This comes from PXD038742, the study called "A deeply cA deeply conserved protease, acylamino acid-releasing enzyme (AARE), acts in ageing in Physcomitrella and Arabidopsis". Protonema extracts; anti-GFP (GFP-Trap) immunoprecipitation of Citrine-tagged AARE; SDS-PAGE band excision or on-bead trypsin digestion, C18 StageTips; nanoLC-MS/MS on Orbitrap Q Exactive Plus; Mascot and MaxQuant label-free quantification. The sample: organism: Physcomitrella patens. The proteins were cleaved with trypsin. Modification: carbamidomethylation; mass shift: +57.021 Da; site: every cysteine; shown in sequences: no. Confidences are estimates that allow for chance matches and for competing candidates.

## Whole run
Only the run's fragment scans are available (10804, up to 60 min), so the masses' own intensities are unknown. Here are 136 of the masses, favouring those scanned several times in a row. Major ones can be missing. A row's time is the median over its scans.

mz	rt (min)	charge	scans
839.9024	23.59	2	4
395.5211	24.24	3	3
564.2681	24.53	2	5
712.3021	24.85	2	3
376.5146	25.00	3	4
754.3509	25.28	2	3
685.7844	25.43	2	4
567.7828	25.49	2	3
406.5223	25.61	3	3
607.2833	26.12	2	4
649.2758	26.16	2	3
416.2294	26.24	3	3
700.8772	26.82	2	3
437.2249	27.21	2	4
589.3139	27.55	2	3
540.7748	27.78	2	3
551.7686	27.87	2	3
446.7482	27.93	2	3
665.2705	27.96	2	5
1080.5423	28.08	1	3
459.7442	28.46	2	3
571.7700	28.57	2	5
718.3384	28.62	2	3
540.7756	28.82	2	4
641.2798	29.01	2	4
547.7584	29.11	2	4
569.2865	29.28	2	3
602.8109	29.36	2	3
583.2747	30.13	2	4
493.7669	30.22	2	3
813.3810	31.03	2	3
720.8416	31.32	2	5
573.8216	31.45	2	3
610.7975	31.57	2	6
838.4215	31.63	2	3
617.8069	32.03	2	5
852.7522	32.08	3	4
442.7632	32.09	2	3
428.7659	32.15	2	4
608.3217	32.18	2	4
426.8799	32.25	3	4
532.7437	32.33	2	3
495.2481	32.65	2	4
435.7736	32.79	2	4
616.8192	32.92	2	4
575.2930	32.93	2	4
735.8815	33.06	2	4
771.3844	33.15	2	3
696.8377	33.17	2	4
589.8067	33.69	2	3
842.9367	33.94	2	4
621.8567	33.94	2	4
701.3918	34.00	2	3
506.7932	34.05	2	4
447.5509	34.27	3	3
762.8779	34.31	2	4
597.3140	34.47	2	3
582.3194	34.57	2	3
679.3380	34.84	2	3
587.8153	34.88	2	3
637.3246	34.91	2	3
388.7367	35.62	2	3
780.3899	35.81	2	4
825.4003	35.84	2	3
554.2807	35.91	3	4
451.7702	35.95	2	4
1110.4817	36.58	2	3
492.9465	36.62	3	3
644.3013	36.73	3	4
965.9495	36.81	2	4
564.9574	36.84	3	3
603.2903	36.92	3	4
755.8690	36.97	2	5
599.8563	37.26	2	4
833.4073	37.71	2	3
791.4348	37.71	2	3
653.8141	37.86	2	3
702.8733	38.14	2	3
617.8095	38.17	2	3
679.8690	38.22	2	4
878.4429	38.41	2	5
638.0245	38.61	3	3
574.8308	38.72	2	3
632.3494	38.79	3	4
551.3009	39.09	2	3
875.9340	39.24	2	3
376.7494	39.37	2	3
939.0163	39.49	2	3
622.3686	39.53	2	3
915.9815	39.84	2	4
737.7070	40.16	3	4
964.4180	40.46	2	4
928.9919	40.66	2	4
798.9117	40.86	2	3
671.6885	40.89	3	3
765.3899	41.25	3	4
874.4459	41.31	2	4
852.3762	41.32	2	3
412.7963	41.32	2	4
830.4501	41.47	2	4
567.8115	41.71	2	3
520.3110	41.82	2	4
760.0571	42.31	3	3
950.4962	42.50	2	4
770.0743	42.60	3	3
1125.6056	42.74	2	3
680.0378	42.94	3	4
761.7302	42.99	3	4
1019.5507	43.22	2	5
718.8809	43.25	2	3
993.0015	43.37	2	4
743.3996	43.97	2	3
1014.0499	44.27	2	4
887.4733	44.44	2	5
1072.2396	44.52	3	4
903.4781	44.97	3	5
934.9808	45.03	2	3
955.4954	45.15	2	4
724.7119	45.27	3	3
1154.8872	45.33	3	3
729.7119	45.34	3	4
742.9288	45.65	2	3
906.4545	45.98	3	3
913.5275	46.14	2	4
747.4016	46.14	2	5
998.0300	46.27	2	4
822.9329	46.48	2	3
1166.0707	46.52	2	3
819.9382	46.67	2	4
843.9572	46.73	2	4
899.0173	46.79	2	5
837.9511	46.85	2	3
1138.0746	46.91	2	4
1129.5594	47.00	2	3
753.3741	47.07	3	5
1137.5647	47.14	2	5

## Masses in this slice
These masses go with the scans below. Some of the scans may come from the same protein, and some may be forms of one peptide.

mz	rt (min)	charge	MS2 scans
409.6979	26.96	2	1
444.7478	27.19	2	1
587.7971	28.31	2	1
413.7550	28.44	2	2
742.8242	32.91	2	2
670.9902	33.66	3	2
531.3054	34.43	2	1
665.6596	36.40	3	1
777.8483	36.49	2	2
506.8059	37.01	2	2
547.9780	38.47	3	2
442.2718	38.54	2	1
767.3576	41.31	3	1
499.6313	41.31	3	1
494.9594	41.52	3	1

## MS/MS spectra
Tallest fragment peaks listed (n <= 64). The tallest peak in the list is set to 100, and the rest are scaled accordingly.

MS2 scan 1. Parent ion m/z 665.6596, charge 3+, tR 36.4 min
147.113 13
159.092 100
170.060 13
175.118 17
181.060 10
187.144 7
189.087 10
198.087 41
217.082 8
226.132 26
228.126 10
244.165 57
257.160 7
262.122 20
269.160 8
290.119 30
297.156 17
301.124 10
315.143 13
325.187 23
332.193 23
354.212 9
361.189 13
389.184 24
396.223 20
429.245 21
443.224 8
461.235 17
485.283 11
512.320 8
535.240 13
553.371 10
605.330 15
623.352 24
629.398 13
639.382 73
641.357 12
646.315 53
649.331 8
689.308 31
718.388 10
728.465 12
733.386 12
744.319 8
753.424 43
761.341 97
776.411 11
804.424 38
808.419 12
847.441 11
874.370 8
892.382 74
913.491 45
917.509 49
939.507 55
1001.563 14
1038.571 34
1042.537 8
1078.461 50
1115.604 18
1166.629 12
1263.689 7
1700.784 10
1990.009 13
Likeliest peptide: LAQKAEYIWMDGQEGQK (99%)
Explained peaks:
147.113 13 y1
159.092 100 imm. W
170.060 13 unknown
175.118 17 unknown
181.060 10 unknown
187.144 7 unknown
189.087 10 unknown
198.087 41 unknown
217.082 8 unknown
226.132 26 unknown
228.126 10 unknown
244.165 57 unknown
257.160 7 y2-H2O
262.122 20 unknown
269.160 8 unknown
290.119 30 unknown
297.156 17 unknown
301.124 10 unknown
315.143 13 unknown
325.187 23 unknown
332.193 23 y3
354.212 9 unknown
361.189 13 unknown
389.184 24 unknown
396.223 20 unknown
429.245 21 unknown
443.224 8 y4-H2O
461.235 17 y4
485.283 11 unknown
512.320 8 b5
535.240 13 unknown
553.371 10 unknown
605.330 15 unknown
623.352 24 b6-H2O
629.398 13 unknown
639.382 73 unknown
641.357 12 b6
646.315 53 y6
649.331 8 unknown
689.308 31 unknown
718.388 10 unknown
728.465 12 unknown
733.386 12 unknown
744.319 8 y7-NH3
753.424 43 unknown
761.341 97 y7
776.411 11 unknown
804.424 38 b7
808.419 12 unknown
847.441 11 unknown
874.370 8 y8-H2O
892.382 74 y8
913.491 45 unknown
917.509 49 b8
939.507 55 unknown
1001.563 14 unknown
1038.571 34 unknown
1042.537 8 unknown
1078.461 50 y9
1115.604 18 unknown
1166.629 12 unknown
1263.689 7 unknown
1700.784 10 unknown
1990.009 13 unknown

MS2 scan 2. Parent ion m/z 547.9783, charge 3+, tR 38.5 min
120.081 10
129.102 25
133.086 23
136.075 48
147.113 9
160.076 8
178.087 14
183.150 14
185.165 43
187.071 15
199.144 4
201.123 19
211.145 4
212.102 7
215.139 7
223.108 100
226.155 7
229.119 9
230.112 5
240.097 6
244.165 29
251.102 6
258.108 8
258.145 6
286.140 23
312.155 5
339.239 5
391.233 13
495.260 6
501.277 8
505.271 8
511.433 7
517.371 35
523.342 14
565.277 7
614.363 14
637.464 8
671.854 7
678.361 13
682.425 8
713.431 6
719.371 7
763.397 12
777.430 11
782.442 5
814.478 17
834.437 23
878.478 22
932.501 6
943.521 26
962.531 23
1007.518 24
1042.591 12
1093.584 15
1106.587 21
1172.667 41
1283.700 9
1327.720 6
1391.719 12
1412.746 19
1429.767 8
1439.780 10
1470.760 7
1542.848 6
Likeliest peptide: VIQEPIKAGSLDFPK (99%)
Explained peaks:
120.081 10 imm. F
129.102 25 y1-H2O
133.086 23 unknown
136.075 48 unknown
147.113 9 y1
160.076 8 unknown
178.087 14 unknown
183.150 14 unknown
185.165 43 a2
187.071 15 unknown
199.144 4 unknown
201.123 19 unknown
211.145 4 unknown
212.102 7 unknown
215.139 7 unknown
223.108 100 unknown
226.155 7 y2-H2O
229.119 9 unknown
230.112 5 unknown
240.097 6 unknown
244.165 29 y2
251.102 6 unknown
258.108 8 unknown
258.145 6 internal-GSL
286.140 23 unknown
312.155 5 unknown
339.239 5 internal-PIK
391.233 13 y3
495.260 6 unknown
501.277 8 unknown
505.271 8 unknown
511.433 7 unknown
517.371 35 unknown
523.342 14 unknown
565.277 7 unknown
614.363 14 unknown
637.464 8 unknown
671.854 7 unknown
678.361 13 unknown
682.425 8 unknown
713.431 6 unknown
719.371 7 unknown
763.397 12 y7
777.430 11 unknown
782.442 5 unknown
814.478 17 unknown
834.437 23 y8
878.478 22 unknown
932.501 6 unknown
943.521 26 unknown
962.531 23 y9
1007.518 24 unknown
1042.591 12 unknown
1093.584 15 unknown
1106.587 21 unknown
1172.667 41 y11
1283.700 9 y12-H2O
1327.720 6 unknown
1391.719 12 unknown
1412.746 19 y13-NH3
1429.767 8 y13
1439.780 10 unknown
1470.760 7 unknown
1542.848 6 y14
Probably co-isolated: SYGEVVETVIM[Oxidation]KDR, 3+, precursor 547.94. Ions: b2 251.102, y4 565.277, y5 678.361, y6 777.430, y7 878.478, y8 1007.518, y9 1106.587, y12 1391.719

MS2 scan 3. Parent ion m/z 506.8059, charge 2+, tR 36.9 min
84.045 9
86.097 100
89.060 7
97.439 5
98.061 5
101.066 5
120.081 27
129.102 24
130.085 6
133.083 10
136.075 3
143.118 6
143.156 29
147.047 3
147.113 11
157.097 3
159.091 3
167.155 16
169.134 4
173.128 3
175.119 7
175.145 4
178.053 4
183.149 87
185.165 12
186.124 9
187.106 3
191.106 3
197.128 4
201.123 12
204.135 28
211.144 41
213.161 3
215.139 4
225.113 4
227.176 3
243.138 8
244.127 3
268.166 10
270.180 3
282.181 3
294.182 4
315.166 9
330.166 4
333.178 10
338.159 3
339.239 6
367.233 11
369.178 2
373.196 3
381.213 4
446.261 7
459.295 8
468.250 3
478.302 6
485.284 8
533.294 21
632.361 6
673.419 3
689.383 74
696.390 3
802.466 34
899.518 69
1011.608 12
Likeliest peptide: IPLGVSLEGK (99%)
Explained peaks:
84.045 9 imm. E-H2O
86.097 100 imm. L/I
89.060 7 unknown
97.439 5 unknown
98.061 5 unknown
101.066 5 unknown
120.081 27 unknown
129.102 24 y1-H2O
130.085 6 y1-NH3
133.083 10 unknown
136.075 3 unknown
143.118 6 unknown
143.156 29 unknown
147.047 3 unknown
147.113 11 y1
157.097 3 internal-GV
159.091 3 unknown
167.155 16 unknown
169.134 4 unknown
173.128 3 internal-SL-CO
175.119 7 unknown
175.145 4 unknown
178.053 4 unknown
183.149 87 a2
185.165 12 unknown
186.124 9 y2-H2O
187.106 3 y2-NH3
191.106 3 unknown
197.128 4 unknown
201.123 12 internal-SL
204.135 28 y2
211.144 41 b2
213.161 3 unknown
215.139 4 unknown
225.113 4 unknown
227.176 3 unknown
243.138 8 unknown
244.127 3 internal-GVS
268.166 10 internal-PLG
270.180 3 internal-LGV
282.181 3 unknown
294.182 4 unknown
315.166 9 y3-H2O
330.166 4 internal-SLE
333.178 10 y3
338.159 3 unknown
339.239 6 unknown
367.233 11 internal-PLGV
369.178 2 unknown
373.196 3 unknown
381.213 4 unknown
446.261 7 y4
459.295 8 unknown
468.250 3 unknown
478.302 6 unknown
485.284 8 unknown
533.294 21 y5
632.361 6 y6
673.419 3 unknown
689.383 74 y7
696.390 3 unknown
802.466 34 y8
899.518 69 y9
1011.608 12 unknown

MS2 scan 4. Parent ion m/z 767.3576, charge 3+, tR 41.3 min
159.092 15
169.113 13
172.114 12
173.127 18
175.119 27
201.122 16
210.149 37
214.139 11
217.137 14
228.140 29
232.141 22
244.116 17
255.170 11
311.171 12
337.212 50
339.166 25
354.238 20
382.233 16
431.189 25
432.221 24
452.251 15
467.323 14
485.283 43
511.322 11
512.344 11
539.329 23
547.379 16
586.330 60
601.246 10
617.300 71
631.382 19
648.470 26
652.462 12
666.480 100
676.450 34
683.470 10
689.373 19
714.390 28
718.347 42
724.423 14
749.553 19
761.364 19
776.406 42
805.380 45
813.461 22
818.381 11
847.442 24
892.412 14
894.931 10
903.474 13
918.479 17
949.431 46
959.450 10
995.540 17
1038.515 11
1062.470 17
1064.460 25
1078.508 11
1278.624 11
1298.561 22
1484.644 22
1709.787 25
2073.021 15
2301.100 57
Likeliest peptide: AGSLDFPKWSFDGSSTGQAEGR (99%)
Explained peaks:
159.092 15 imm. W
169.113 13 unknown
172.114 12 unknown
173.127 18 unknown
175.119 27 y1
201.122 16 unknown
210.149 37 unknown
214.139 11 unknown
217.137 14 unknown
228.140 29 unknown
232.141 22 y2
244.116 17 unknown
255.170 11 unknown
311.171 12 b4-H2O
337.212 50 unknown
339.166 25 unknown
354.238 20 unknown
382.233 16 unknown
431.189 25 unknown
432.221 24 y4
452.251 15 unknown
467.323 14 unknown
485.283 43 unknown
511.322 11 unknown
512.344 11 unknown
539.329 23 unknown
547.379 16 unknown
586.330 60 unknown
601.246 10 unknown
617.300 71 y6
631.382 19 unknown
648.470 26 unknown
652.462 12 unknown
666.480 100 unknown
676.450 34 unknown
683.470 10 unknown
689.373 19 unknown
714.390 28 unknown
718.347 42 y7
724.423 14 unknown
749.553 19 unknown
761.364 19 internal-PKWSFD
776.406 42 unknown
805.380 45 y8
813.461 22 unknown
818.381 11 unknown
847.442 24 unknown
892.412 14 y9
894.931 10 unknown
903.474 13 unknown
918.479 17 unknown
949.431 46 y10
959.450 10 unknown
995.540 17 unknown
1038.515 11 unknown
1062.470 17 unknown
1064.460 25 y11
1078.508 11 unknown
1278.624 11 unknown
1298.561 22 y13
1484.644 22 y14
1709.787 25 y16
2073.021 15 unknown
2301.100 57 unknown

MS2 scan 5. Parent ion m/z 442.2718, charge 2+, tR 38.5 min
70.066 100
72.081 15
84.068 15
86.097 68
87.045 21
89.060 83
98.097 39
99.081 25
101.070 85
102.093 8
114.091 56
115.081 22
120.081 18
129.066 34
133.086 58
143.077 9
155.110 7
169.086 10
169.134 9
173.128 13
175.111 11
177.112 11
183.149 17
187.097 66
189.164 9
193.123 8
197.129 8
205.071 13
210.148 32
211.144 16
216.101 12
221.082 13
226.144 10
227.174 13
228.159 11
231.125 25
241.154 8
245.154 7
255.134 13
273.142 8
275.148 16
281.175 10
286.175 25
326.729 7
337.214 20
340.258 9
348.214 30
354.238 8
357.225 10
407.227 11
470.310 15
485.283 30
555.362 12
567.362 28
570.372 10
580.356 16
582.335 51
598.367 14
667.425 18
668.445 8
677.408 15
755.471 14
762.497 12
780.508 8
Likeliest peptide: GASIRIPLG (99%)
Explained peaks:
70.066 100 imm. P
72.081 15 unknown
84.068 15 unknown
86.097 68 imm. L/I
87.045 21 unknown
89.060 83 unknown
98.097 39 unknown
99.081 25 unknown
101.070 85 a2
102.093 8 unknown
114.091 56 unknown
115.081 22 unknown
120.081 18 unknown
129.066 34 b2
133.086 58 unknown
143.077 9 unknown
155.110 7 unknown
169.086 10 unknown
169.134 9 unknown
173.128 13 unknown
175.111 11 unknown
177.112 11 unknown
183.149 17 unknown
187.097 66 unknown
189.164 9 unknown
193.123 8 unknown
197.129 8 unknown
205.071 13 unknown
210.148 32 unknown
211.144 16 unknown
216.101 12 b3
221.082 13 unknown
226.144 10 unknown
227.174 13 unknown
228.159 11 unknown
231.125 25 unknown
241.154 8 unknown
245.154 7 unknown
255.134 13 unknown
273.142 8 unknown
275.148 16 unknown
281.175 10 unknown
286.175 25 y3
326.729 7 unknown
337.214 20 unknown
340.258 9 unknown
348.214 30 b7 2+
354.238 8 unknown
357.225 10 internal-SIR
407.227 11 unknown
470.310 15 internal-SIRI
485.283 30 b5
555.362 12 y5
567.362 28 unknown
570.372 10 a6
580.356 16 b6-H2O
582.335 51 unknown
598.367 14 b6
667.425 18 unknown
668.445 8 y6
677.408 15 b7-H2O
755.471 14 y7
762.497 12 unknown
780.508 8 unknown

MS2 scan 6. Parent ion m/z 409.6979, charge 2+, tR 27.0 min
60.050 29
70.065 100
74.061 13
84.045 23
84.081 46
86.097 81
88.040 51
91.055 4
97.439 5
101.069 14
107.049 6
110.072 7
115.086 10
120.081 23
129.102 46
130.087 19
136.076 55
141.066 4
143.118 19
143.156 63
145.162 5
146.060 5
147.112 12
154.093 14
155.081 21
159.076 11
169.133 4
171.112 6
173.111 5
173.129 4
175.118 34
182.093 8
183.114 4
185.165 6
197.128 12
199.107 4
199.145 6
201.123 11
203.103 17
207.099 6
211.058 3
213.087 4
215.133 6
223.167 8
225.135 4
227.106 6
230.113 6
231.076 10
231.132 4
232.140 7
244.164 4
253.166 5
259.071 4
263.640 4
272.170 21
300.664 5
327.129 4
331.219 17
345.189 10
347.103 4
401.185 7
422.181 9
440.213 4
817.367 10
Likeliest peptide: none found

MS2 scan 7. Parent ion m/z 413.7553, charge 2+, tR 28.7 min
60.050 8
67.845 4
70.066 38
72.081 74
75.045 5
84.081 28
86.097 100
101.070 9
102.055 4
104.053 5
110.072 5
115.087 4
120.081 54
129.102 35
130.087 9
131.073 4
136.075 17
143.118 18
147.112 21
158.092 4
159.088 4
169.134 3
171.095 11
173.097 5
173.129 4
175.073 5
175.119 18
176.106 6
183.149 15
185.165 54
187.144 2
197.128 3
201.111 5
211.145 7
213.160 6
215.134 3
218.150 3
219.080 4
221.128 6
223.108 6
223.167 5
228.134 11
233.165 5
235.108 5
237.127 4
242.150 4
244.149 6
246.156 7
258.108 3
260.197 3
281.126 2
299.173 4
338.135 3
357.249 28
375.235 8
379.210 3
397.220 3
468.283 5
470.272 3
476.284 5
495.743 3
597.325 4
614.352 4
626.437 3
Compared with scan 2, this peptide measures about 815.42 Da lighter. The peaks in common include that scan's y1. Moved by the same mass: scan 2's y11 to 357.249 (y3 here), y13 to 614.352 (y5 here).
Likeliest peptide: VIQEPIK (90%)
Explained peaks:
60.050 8 unknown
67.845 4 unknown
70.066 38 imm. P
72.081 74 imm. V
75.045 5 unknown
84.081 28 imm. K-NH3
86.097 100 imm. L/I
101.070 9 imm. Q
102.055 4 imm. E
104.053 5 unknown
110.072 5 unknown
115.087 4 unknown
120.081 54 unknown
129.102 35 y1-H2O
130.087 9 y1-NH3
131.073 4 unknown
136.075 17 unknown
143.118 18 unknown
147.112 21 y1
158.092 4 unknown
159.088 4 unknown
169.134 3 unknown
171.095 11 unknown
173.097 5 unknown
173.129 4 unknown
175.073 5 unknown
175.119 18 unknown
176.106 6 unknown
183.149 15 internal-PI-CO
185.165 54 a2
187.144 2 unknown
197.128 3 unknown
201.111 5 unknown
211.145 7 internal-PI
213.160 6 b2
215.134 3 unknown
218.150 3 unknown
219.080 4 unknown
221.128 6 unknown
223.108 6 unknown
223.167 5 unknown
228.134 11 unknown
233.165 5 unknown
235.108 5 unknown
237.127 4 unknown
242.150 4 internal-IQ
244.149 6 unknown
246.156 7 unknown
258.108 3 internal-QE
260.197 3 y2
281.126 2 unknown
299.173 4 unknown
338.135 3 unknown
357.249 28 y3
375.235 8 unknown
379.210 3 unknown
397.220 3 unknown
468.283 5 y4-H2O
470.272 3 unknown
476.284 5 unknown
495.743 3 unknown
597.325 4 y5-NH3
614.352 4 y5
626.437 3 unknown

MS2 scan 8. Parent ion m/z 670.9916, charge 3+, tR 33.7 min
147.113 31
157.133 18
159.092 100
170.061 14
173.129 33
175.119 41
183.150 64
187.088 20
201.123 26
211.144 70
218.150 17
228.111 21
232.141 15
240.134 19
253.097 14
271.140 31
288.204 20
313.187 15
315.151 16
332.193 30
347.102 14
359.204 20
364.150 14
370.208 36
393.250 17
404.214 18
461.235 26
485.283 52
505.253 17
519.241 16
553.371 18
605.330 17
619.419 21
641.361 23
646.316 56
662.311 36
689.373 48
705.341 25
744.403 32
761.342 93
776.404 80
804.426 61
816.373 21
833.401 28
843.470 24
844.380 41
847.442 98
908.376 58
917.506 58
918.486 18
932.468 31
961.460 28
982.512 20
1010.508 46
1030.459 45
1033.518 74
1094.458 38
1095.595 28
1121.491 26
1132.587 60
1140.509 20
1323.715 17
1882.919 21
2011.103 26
Relative to scan 1, the neutral mass is about 16.00 Da heavier. Recurring here: scan 1's b6, b7, b8, y1, y3, y4, y6 and y7. Moved by the same mass: that scan's y8 to 908.376, y9 to 1094.458.
Likeliest peptide: LAQKAEYIWM[Oxidation]DGQEGQK (99%)
Explained peaks:
147.113 31 y1
157.133 18 a2
159.092 100 imm. W
170.061 14 unknown
173.129 33 unknown
175.119 41 unknown
183.150 64 unknown
187.088 20 unknown
201.123 26 unknown
211.144 70 unknown
218.150 17 unknown
228.111 21 unknown
232.141 15 unknown
240.134 19 unknown
253.097 14 unknown
271.140 31 unknown
288.204 20 unknown
313.187 15 b3
315.151 16 y6-NH3 2+
332.193 30 y3
347.102 14 unknown
359.204 20 unknown
364.150 14 internal-AEY
370.208 36 unknown
393.250 17 unknown
404.214 18 unknown
461.235 26 y4
485.283 52 unknown
505.253 17 unknown
519.241 16 unknown
553.371 18 unknown
605.330 17 unknown
619.419 21 unknown
641.361 23 b6
646.316 56 y6
662.311 36 unknown
689.373 48 unknown
705.341 25 unknown
744.403 32 unknown
761.342 93 y7
776.404 80 unknown
804.426 61 b7
816.373 21 unknown
833.401 28 unknown
843.470 24 unknown
844.380 41 y8-CH4SO
847.442 98 unknown
908.376 58 y8
917.506 58 b8
918.486 18 unknown
932.468 31 unknown
961.460 28 unknown
982.512 20 unknown
1010.508 46 unknown
1030.459 45 y9-CH4SO
1033.518 74 unknown
1094.458 38 y9
1095.595 28 unknown
1121.491 26 unknown
1132.587 60 unknown
1140.509 20 unknown
1323.715 17 unknown
1882.919 21 unknown
2011.103 26 unknown

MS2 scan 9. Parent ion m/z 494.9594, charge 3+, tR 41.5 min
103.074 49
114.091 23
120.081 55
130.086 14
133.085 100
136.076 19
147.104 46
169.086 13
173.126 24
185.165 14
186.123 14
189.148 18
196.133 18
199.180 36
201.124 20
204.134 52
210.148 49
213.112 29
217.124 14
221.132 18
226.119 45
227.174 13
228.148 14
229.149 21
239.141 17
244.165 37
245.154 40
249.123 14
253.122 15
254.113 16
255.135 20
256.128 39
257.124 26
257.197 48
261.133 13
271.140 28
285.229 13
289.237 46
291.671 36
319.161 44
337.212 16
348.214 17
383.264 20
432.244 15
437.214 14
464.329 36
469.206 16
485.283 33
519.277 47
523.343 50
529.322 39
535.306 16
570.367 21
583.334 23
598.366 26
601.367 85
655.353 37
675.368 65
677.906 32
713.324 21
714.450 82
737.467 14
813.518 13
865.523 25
Relative to scan 5, the neutral mass is about 599.33 Da heavier. Shared peaks include scan 5's b5, b6 and b7 2+.
Likeliest peptide: GASIRIPLGVSLDGK (99%)
Explained peaks:
103.074 49 unknown
114.091 23 unknown
120.081 55 unknown
130.086 14 y1-NH3
133.085 100 unknown
136.076 19 unknown
147.104 46 unknown
169.086 13 unknown
173.126 24 unknown
185.165 14 unknown
186.123 14 y2-H2O
189.148 18 unknown
196.133 18 unknown
199.180 36 unknown
201.124 20 unknown
204.134 52 y2
210.148 49 unknown
213.112 29 unknown
217.124 14 unknown
221.132 18 unknown
226.119 45 unknown
227.174 13 unknown
228.148 14 unknown
229.149 21 unknown
239.141 17 unknown
244.165 37 unknown
245.154 40 unknown
249.123 14 unknown
253.122 15 unknown
254.113 16 unknown
255.135 20 unknown
256.128 39 unknown
257.124 26 unknown
257.197 48 unknown
261.133 13 unknown
271.140 28 unknown
285.229 13 unknown
289.237 46 unknown
291.671 36 unknown
319.161 44 y3
337.212 16 unknown
348.214 17 b7 2+
383.264 20 unknown
432.244 15 y4
437.214 14 unknown
464.329 36 unknown
469.206 16 unknown
485.283 33 b5
519.277 47 y5
523.343 50 unknown
529.322 39 unknown
535.306 16 unknown
570.367 21 unknown
583.334 23 unknown
598.366 26 b6
601.367 85 unknown
655.353 37 unknown
675.368 65 y7
677.906 32 y13 2+
713.324 21 unknown
714.450 82 unknown
737.467 14 unknown
813.518 13 unknown
865.523 25 b9

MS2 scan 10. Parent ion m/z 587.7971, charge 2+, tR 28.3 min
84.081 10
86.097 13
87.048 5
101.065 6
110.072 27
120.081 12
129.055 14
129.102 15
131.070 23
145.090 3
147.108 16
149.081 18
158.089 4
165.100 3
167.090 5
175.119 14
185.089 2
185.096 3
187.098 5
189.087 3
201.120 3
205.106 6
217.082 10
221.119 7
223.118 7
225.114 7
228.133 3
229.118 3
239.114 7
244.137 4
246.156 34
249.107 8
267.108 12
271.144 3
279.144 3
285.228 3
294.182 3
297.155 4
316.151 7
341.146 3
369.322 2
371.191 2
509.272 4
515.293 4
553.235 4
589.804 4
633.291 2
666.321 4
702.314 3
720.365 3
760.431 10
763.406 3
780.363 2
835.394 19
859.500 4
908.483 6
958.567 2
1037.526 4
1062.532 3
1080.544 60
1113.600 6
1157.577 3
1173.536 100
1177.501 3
Likeliest peptide: HETANINTFK (99%)
Explained peaks:
84.081 10 imm. K-NH3
86.097 13 imm. L/I
87.048 5 unknown
101.065 6 unknown
110.072 27 imm. H
120.081 12 imm. F
129.055 14 unknown
129.102 15 y1-H2O
131.070 23 unknown
145.090 3 unknown
147.108 16 unknown
149.081 18 unknown
158.089 4 unknown
165.100 3 unknown
167.090 5 unknown
175.119 14 unknown
185.089 2 unknown
185.096 3 unknown
187.098 5 unknown
189.087 3 unknown
201.120 3 unknown
205.106 6 unknown
217.082 10 unknown
221.119 7 unknown
223.118 7 unknown
225.114 7 unknown
228.133 3 unknown
229.118 3 unknown
239.114 7 a2
244.137 4 unknown
246.156 34 unknown
249.107 8 unknown
267.108 12 b2
271.144 3 unknown
279.144 3 unknown
285.228 3 unknown
294.182 3 y2
297.155 4 unknown
316.151 7 unknown
341.146 3 unknown
369.322 2 unknown
371.191 2 unknown
509.272 4 y4
515.293 4 unknown
553.235 4 b5
589.804 4 unknown
633.291 2 unknown
666.321 4 b6
702.314 3 unknown
720.365 3 unknown
760.431 10 unknown
763.406 3 unknown
780.363 2 b7
835.394 19 unknown
859.500 4 unknown
908.483 6 y8
958.567 2 unknown
1037.526 4 y9
1062.532 3 unknown
1080.544 60 unknown
1113.600 6 unknown
1157.577 3 unknown
1173.536 100 unknown
1177.501 3 unknown

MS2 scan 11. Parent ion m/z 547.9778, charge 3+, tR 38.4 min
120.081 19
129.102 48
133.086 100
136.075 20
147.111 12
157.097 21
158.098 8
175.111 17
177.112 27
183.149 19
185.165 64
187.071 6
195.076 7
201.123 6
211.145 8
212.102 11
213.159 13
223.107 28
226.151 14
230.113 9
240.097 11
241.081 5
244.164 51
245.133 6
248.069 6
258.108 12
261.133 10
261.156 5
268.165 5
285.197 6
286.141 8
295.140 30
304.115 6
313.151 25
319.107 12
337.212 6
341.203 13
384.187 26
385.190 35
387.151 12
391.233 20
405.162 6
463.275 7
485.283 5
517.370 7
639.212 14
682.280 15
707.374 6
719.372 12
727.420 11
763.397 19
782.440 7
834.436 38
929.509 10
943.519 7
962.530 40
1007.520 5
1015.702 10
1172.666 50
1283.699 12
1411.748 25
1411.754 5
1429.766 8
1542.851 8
Same precursor as scan 2 and at about the same time. The peaks in common include that scan's y2, y3, y7, y8, y9, y11, y13 and y14.
Likeliest peptide: VIQEPIKAGSLDFPK (99%)
Explained peaks:
120.081 19 imm. F
129.102 48 y1-H2O
133.086 100 unknown
136.075 20 unknown
147.111 12 y1
157.097 21 unknown
158.098 8 unknown
175.111 17 unknown
177.112 27 unknown
183.149 19 unknown
185.165 64 a2
187.071 6 unknown
195.076 7 unknown
201.123 6 unknown
211.145 8 unknown
212.102 11 unknown
213.159 13 b2
223.107 28 unknown
226.151 14 unknown
230.113 9 unknown
240.097 11 unknown
241.081 5 unknown
244.164 51 y2
245.133 6 unknown
248.069 6 unknown
258.108 12 unknown
261.133 10 unknown
261.156 5 unknown
268.165 5 unknown
285.197 6 unknown
286.141 8 unknown
295.140 30 unknown
304.115 6 unknown
313.151 25 unknown
319.107 12 unknown
337.212 6 unknown
341.203 13 unknown
384.187 26 unknown
385.190 35 unknown
387.151 12 unknown
391.233 20 y3
405.162 6 unknown
463.275 7 unknown
485.283 5 unknown
517.370 7 unknown
639.212 14 unknown
682.280 15 unknown
707.374 6 unknown
719.372 12 unknown
727.420 11 unknown
763.397 19 y7
782.440 7 unknown
834.436 38 y8
929.509 10 unknown
943.519 7 unknown
962.530 40 y9
1007.520 5 unknown
1015.702 10 unknown
1172.666 50 y11
1283.699 12 y12-H2O
1411.748 25 unknown
1411.754 5 y13-H2O
1429.766 8 y13
1542.851 8 y14

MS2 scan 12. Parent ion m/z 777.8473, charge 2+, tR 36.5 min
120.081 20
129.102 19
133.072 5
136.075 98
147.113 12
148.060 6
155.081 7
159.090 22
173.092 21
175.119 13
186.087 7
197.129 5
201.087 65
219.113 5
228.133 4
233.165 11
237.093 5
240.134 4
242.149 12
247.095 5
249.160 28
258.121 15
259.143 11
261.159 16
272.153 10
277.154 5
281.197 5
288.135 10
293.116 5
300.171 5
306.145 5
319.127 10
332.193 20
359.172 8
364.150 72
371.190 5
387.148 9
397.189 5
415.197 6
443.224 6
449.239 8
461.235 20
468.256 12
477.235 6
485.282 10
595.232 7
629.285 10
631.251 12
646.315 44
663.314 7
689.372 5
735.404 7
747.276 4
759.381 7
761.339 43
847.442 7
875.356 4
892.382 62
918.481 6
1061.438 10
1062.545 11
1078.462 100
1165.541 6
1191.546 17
Against scan 1, the neutral mass is about 440.28 Da lighter. Recurring here: scan 1's y1, y3, y4, y6, y7, y8 and y9. Moved by the same mass: that scan's b7 to 364.150 (b3 here), b8 to 477.235 (b4 here).
Likeliest peptide: AEYIWMDGQEGQK (99%)
Explained peaks:
120.081 20 unknown
129.102 19 y1-H2O
133.072 5 unknown
136.075 98 imm. Y
147.113 12 y1
148.060 6 unknown
155.081 7 unknown
159.090 22 imm. W
173.092 21 a2
175.119 13 unknown
186.087 7 internal-GQ
197.129 5 unknown
201.087 65 b2
219.113 5 unknown
228.133 4 unknown
233.165 11 unknown
237.093 5 unknown
240.134 4 unknown
242.149 12 unknown
247.095 5 unknown
249.160 28 internal-YI-CO
258.121 15 unknown
259.143 11 unknown
261.159 16 unknown
272.153 10 unknown
277.154 5 internal-YI
281.197 5 unknown
288.135 10 unknown
293.116 5 internal-EY
300.171 5 internal-IW
306.145 5 unknown
319.127 10 unknown
332.193 20 y3
359.172 8 unknown
364.150 72 b3
371.190 5 unknown
387.148 9 unknown
397.189 5 unknown
415.197 6 unknown
443.224 6 y4-H2O
449.239 8 a4
461.235 20 y4
468.256 12 unknown
477.235 6 b4
485.282 10 unknown
595.232 7 unknown
629.285 10 y6-NH3
631.251 12 unknown
646.315 44 y6
663.314 7 b5
689.372 5 unknown
735.404 7 unknown
747.276 4 unknown
759.381 7 unknown
761.339 43 y7
847.442 7 unknown
875.356 4 y8-NH3
892.382 62 y8
918.481 6 unknown
1061.438 10 y9-NH3
1062.545 11 unknown
1078.462 100 y9
1165.541 6 unknown
1191.546 17 y10

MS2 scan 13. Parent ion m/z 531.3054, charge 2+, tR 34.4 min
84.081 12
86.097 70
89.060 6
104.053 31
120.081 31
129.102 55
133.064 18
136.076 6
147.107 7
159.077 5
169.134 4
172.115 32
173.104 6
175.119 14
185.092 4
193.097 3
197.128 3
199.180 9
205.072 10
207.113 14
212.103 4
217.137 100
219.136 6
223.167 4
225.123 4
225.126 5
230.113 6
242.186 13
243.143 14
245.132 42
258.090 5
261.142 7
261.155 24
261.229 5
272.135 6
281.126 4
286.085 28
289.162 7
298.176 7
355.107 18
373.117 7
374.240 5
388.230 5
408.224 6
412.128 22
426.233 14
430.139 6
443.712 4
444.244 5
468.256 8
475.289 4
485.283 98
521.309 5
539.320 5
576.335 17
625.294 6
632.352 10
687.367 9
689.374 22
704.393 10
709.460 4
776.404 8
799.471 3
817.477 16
Likeliest peptide: MLIQTTLKN (99%)
Explained peaks:
84.081 12 imm. K-NH3
86.097 70 imm. L/I
89.060 6 unknown
104.053 31 imm. M
120.081 31 unknown
129.102 55 unknown
133.064 18 unknown
136.076 6 unknown
147.107 7 unknown
159.077 5 unknown
169.134 4 unknown
172.115 32 unknown
173.104 6 unknown
175.119 14 unknown
185.092 4 unknown
193.097 3 unknown
197.128 3 unknown
199.180 9 unknown
205.072 10 unknown
207.113 14 unknown
212.103 4 unknown
217.137 100 a2
219.136 6 unknown
223.167 4 unknown
225.123 4 unknown
225.126 5 unknown
230.113 6 unknown
242.186 13 unknown
243.143 14 y2-H2O
245.132 42 b2
258.090 5 unknown
261.142 7 unknown
261.155 24 y2
261.229 5 unknown
272.135 6 unknown
281.126 4 unknown
286.085 28 unknown
289.162 7 unknown
298.176 7 unknown
355.107 18 unknown
373.117 7 unknown
374.240 5 y3
388.230 5 unknown
408.224 6 unknown
412.128 22 unknown
426.233 14 unknown
430.139 6 unknown
443.712 4 unknown
444.244 5 internal-IQTT
468.256 8 unknown
475.289 4 y4
485.283 98 unknown
521.309 5 unknown
539.320 5 unknown
576.335 17 y5
625.294 6 unknown
632.352 10 unknown
687.367 9 y6-NH3
689.374 22 unknown
704.393 10 y6
709.460 4 unknown
776.404 8 unknown
799.471 3 y7-H2O
817.477 16 y7

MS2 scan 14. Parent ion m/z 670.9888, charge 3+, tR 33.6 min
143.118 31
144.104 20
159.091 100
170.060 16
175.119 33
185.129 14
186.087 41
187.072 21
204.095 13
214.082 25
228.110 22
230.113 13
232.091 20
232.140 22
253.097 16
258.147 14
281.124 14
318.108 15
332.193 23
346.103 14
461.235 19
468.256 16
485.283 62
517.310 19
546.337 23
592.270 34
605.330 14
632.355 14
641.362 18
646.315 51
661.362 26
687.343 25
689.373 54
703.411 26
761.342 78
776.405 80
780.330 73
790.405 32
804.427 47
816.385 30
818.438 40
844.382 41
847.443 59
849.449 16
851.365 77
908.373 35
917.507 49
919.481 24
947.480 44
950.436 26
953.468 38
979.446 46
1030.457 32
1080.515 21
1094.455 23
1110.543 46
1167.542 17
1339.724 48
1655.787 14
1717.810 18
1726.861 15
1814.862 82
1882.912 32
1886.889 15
The same precursor as scan 8 and at about the same time. The peaks in common include scan 8's b7, b8, y3, y4, y6, y7, y8 and y9.
Likeliest peptide: LAQKAEYIWM[Oxidation]DGQEGQK (99%)
Explained peaks:
143.118 31 unknown
144.104 20 unknown
159.091 100 imm. W
170.060 16 unknown
175.119 33 unknown
185.129 14 b2
186.087 41 unknown
187.072 21 unknown
204.095 13 unknown
214.082 25 unknown
228.110 22 unknown
230.113 13 unknown
232.091 20 unknown
232.140 22 unknown
253.097 16 unknown
258.147 14 y2-NH3
281.124 14 unknown
318.108 15 unknown
332.193 23 y3
346.103 14 unknown
461.235 19 y4
468.256 16 unknown
485.283 62 unknown
517.310 19 unknown
546.337 23 unknown
592.270 34 unknown
605.330 14 unknown
632.355 14 unknown
641.362 18 b6
646.315 51 y6
661.362 26 unknown
687.343 25 unknown
689.373 54 unknown
703.411 26 unknown
761.342 78 y7
776.405 80 unknown
780.330 73 unknown
790.405 32 unknown
804.427 47 b7
816.385 30 unknown
818.438 40 unknown
844.382 41 y8-CH4SO
847.443 59 unknown
849.449 16 unknown
851.365 77 unknown
908.373 35 y8
917.507 49 b8
919.481 24 unknown
947.480 44 unknown
950.436 26 unknown
953.468 38 unknown
979.446 46 unknown
1030.457 32 y9-CH4SO
1080.515 21 unknown
1094.455 23 y9
1110.543 46 unknown
1167.542 17 unknown
1339.724 48 unknown
1655.787 14 unknown
1717.810 18 unknown
1726.861 15 unknown
1814.862 82 unknown
1882.912 32 unknown
1886.889 15 unknown

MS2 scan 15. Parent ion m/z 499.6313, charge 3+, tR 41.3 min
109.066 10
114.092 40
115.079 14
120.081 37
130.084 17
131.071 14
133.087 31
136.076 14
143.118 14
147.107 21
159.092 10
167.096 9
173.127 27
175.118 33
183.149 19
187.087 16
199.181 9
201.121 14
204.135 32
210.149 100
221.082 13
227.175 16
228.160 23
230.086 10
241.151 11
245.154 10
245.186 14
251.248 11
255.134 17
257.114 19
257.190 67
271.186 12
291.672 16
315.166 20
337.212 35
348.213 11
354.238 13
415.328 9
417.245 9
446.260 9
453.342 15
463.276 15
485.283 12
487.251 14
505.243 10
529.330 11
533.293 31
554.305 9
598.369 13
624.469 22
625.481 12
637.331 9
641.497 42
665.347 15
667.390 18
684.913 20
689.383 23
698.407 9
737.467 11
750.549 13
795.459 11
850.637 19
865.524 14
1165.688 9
Relative to scan 3, this peptide measures about 484.27 Da heavier. Shared peaks include that scan's y2, y4, y5 and y7.
Likeliest peptide: GASIRIPLGVSLEGK (99%)
Explained peaks:
109.066 10 unknown
114.092 40 unknown
115.079 14 unknown
120.081 37 unknown
130.084 17 y1-NH3
131.071 14 unknown
133.087 31 unknown
136.076 14 unknown
143.118 14 unknown
147.107 21 unknown
159.092 10 unknown
167.096 9 unknown
173.127 27 unknown
175.118 33 unknown
183.149 19 unknown
187.087 16 unknown
199.181 9 unknown
201.121 14 unknown
204.135 32 y2
210.149 100 unknown
221.082 13 unknown
227.175 16 unknown
228.160 23 unknown
230.086 10 unknown
241.151 11 unknown
245.154 10 unknown
245.186 14 unknown
251.248 11 unknown
255.134 17 unknown
257.114 19 unknown
257.190 67 unknown
271.186 12 unknown
291.672 16 unknown
315.166 20 y3-H2O
337.212 35 unknown
348.213 11 b7 2+
354.238 13 unknown
415.328 9 unknown
417.245 9 unknown
446.260 9 y4
453.342 15 unknown
463.276 15 unknown
485.283 12 b5
487.251 14 unknown
505.243 10 unknown
529.330 11 unknown
533.293 31 y5
554.305 9 unknown
598.369 13 b6
624.469 22 unknown
625.481 12 unknown
637.331 9 unknown
641.497 42 unknown
665.347 15 unknown
667.390 18 unknown
684.913 20 y13 2+
689.383 23 y7
698.407 9 unknown
737.467 11 unknown
750.549 13 unknown
795.459 11 unknown
850.637 19 unknown
865.524 14 b9
1165.688 9 unknown

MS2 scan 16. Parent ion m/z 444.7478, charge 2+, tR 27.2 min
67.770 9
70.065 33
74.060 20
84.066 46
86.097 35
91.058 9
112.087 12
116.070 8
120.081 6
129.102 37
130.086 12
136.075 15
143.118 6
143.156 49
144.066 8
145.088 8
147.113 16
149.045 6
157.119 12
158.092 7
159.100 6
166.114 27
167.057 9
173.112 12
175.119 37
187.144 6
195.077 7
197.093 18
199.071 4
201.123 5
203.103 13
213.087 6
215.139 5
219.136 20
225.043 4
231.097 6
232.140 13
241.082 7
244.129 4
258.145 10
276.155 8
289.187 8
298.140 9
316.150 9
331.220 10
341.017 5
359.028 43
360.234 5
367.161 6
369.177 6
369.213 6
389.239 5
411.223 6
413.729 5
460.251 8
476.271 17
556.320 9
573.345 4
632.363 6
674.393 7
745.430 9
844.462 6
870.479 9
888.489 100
Likeliest peptide: [Acetyl]-TATLERR (99%)
Explained peaks:
67.770 9 unknown
70.065 33 unknown
74.060 20 imm. T
84.066 46 unknown
86.097 35 imm. L/I
91.058 9 unknown
112.087 12 imm. R-NH3
116.070 8 a1
120.081 6 unknown
129.102 37 unknown
130.086 12 unknown
136.075 15 unknown
143.118 6 unknown
143.156 49 unknown
144.066 8 b1
145.088 8 unknown
147.113 16 unknown
149.045 6 unknown
157.119 12 unknown
158.092 7 y1-NH3
159.100 6 unknown
166.114 27 unknown
167.057 9 unknown
173.112 12 unknown
175.119 37 y1
187.144 6 unknown
195.077 7 unknown
197.093 18 b2-H2O
199.071 4 unknown
201.123 5 unknown
203.103 13 unknown
213.087 6 unknown
215.139 5 unknown
219.136 20 unknown
225.043 4 unknown
231.097 6 unknown
232.140 13 unknown
241.082 7 unknown
244.129 4 unknown
258.145 10 unknown
276.155 8 unknown
289.187 8 unknown
298.140 9 b3-H2O
316.150 9 b3
331.220 10 y2
341.017 5 unknown
359.028 43 unknown
360.234 5 unknown
367.161 6 unknown
369.177 6 unknown
369.213 6 unknown
389.239 5 unknown
411.223 6 b4-H2O
413.729 5 unknown
460.251 8 unknown
476.271 17 unknown
556.320 9 y4-NH3
573.345 4 y4
632.363 6 unknown
674.393 7 y5
745.430 9 y6
844.462 6 unknown
870.479 9 unknown
888.489 100 prec

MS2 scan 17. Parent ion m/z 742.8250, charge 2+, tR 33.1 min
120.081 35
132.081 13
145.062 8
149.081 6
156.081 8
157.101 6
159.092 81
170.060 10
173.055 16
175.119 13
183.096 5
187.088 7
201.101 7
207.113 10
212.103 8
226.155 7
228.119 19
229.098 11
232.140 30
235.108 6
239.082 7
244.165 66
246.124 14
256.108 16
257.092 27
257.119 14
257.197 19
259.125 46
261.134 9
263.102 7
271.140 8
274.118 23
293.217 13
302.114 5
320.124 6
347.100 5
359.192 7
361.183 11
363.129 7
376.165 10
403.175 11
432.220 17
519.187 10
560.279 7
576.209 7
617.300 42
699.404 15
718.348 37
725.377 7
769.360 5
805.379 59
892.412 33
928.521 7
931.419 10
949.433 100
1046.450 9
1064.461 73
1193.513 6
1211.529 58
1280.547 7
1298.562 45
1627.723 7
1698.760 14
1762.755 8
Compared with scan 4, this peptide measures about 815.42 Da lighter. Shared peaks include that scan's y4, y6, y7, y8, y9, y10, y11 and y13.
Likeliest peptide: WSFDGSSTGQAEGR (99%)
Explained peaks:
120.081 35 imm. F
132.081 13 unknown
145.062 8 internal-GS
149.081 6 unknown
156.081 8 unknown
157.101 6 unknown
159.092 81 imm. W
170.060 10 unknown
173.055 16 internal-DG
175.119 13 y1
183.096 5 unknown
187.088 7 unknown
201.101 7 unknown
207.113 10 internal-SF-CO
212.103 8 unknown
226.155 7 unknown
228.119 19 unknown
229.098 11 unknown
232.140 30 y2
235.108 6 internal-SF
239.082 7 unknown
244.165 66 unknown
246.124 14 a2
256.108 16 b2-H2O
257.092 27 unknown
257.119 14 unknown
257.197 19 unknown
259.125 46 unknown
261.134 9 unknown
263.102 7 internal-FD
271.140 8 unknown
274.118 23 b2
293.217 13 unknown
302.114 5 unknown
320.124 6 internal-FDG
347.100 5 unknown
359.192 7 unknown
361.183 11 y3
363.129 7 unknown
376.165 10 unknown
403.175 11 b3-H2O
432.220 17 y4
519.187 10 unknown
560.279 7 y5
576.209 7 unknown
617.300 42 y6
699.404 15 unknown
718.348 37 y7
725.377 7 unknown
769.360 5 unknown
805.379 59 y8
892.412 33 y9
928.521 7 unknown
931.419 10 y10-H2O
949.433 100 y10
1046.450 9 y11-H2O
1064.461 73 y11
1193.513 6 y12-H2O
1211.529 58 y12
1280.547 7 y13-H2O
1298.562 45 y13
1627.723 7 unknown
1698.760 14 unknown
1762.755 8 unknown

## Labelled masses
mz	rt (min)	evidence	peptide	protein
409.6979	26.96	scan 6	unknown	-
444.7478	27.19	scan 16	[Acetyl]-TATLERR	psbA
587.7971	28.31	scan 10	HETANINTFK	glutamine synthetase (A0A2K1IW52)
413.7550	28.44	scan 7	VIQEPIK	glutamine synthetase (A0A2K1IW52)
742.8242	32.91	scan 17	WSFDGSSTGQAEGR	glutamine synthetase (A0A2K1IW52)
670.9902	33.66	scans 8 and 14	LAQKAEYIWM[Oxidation]DGQEGQK	glutamine synthetase (A0A2K1IW52)
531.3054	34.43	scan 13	MLIQTTLKN	glutamine synthetase (A0A2K1IW52)
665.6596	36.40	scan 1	LAQKAEYIWMDGQEGQK	glutamine synthetase (A0A2K1IW52)
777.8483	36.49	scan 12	AEYIWMDGQEGQK	glutamine synthetase (A0A2K1IW52)
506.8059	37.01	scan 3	IPLGVSLEGK	a variant or close relative of glutamine synthetase (A0A2K1IW52)
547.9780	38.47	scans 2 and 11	VIQEPIKAGSLDFPK	glutamine synthetase (A0A2K1IW52)
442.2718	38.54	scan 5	GASIRIPLG	glutamine synthetase (A0A2K1IW52)
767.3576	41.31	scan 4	AGSLDFPKWSFDGSSTGQAEGR	glutamine synthetase (A0A2K1IW52)
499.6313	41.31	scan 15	GASIRIPLGVSLEGK	a variant or close relative of glutamine synthetase (A0A2K1IW52)
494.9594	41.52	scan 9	GASIRIPLGVSLDGK	glutamine synthetase (A0A2K1IW52)

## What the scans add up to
- Scans 1, 2, 3, 4, 5, 7, 8, 9, 10, 11, 12, 13, 14, 15 and 17: 12 peptides of glutamine synthetase (LOC112273274, A0A2K1IW52, Physcomitrium patens) or of its close relatives.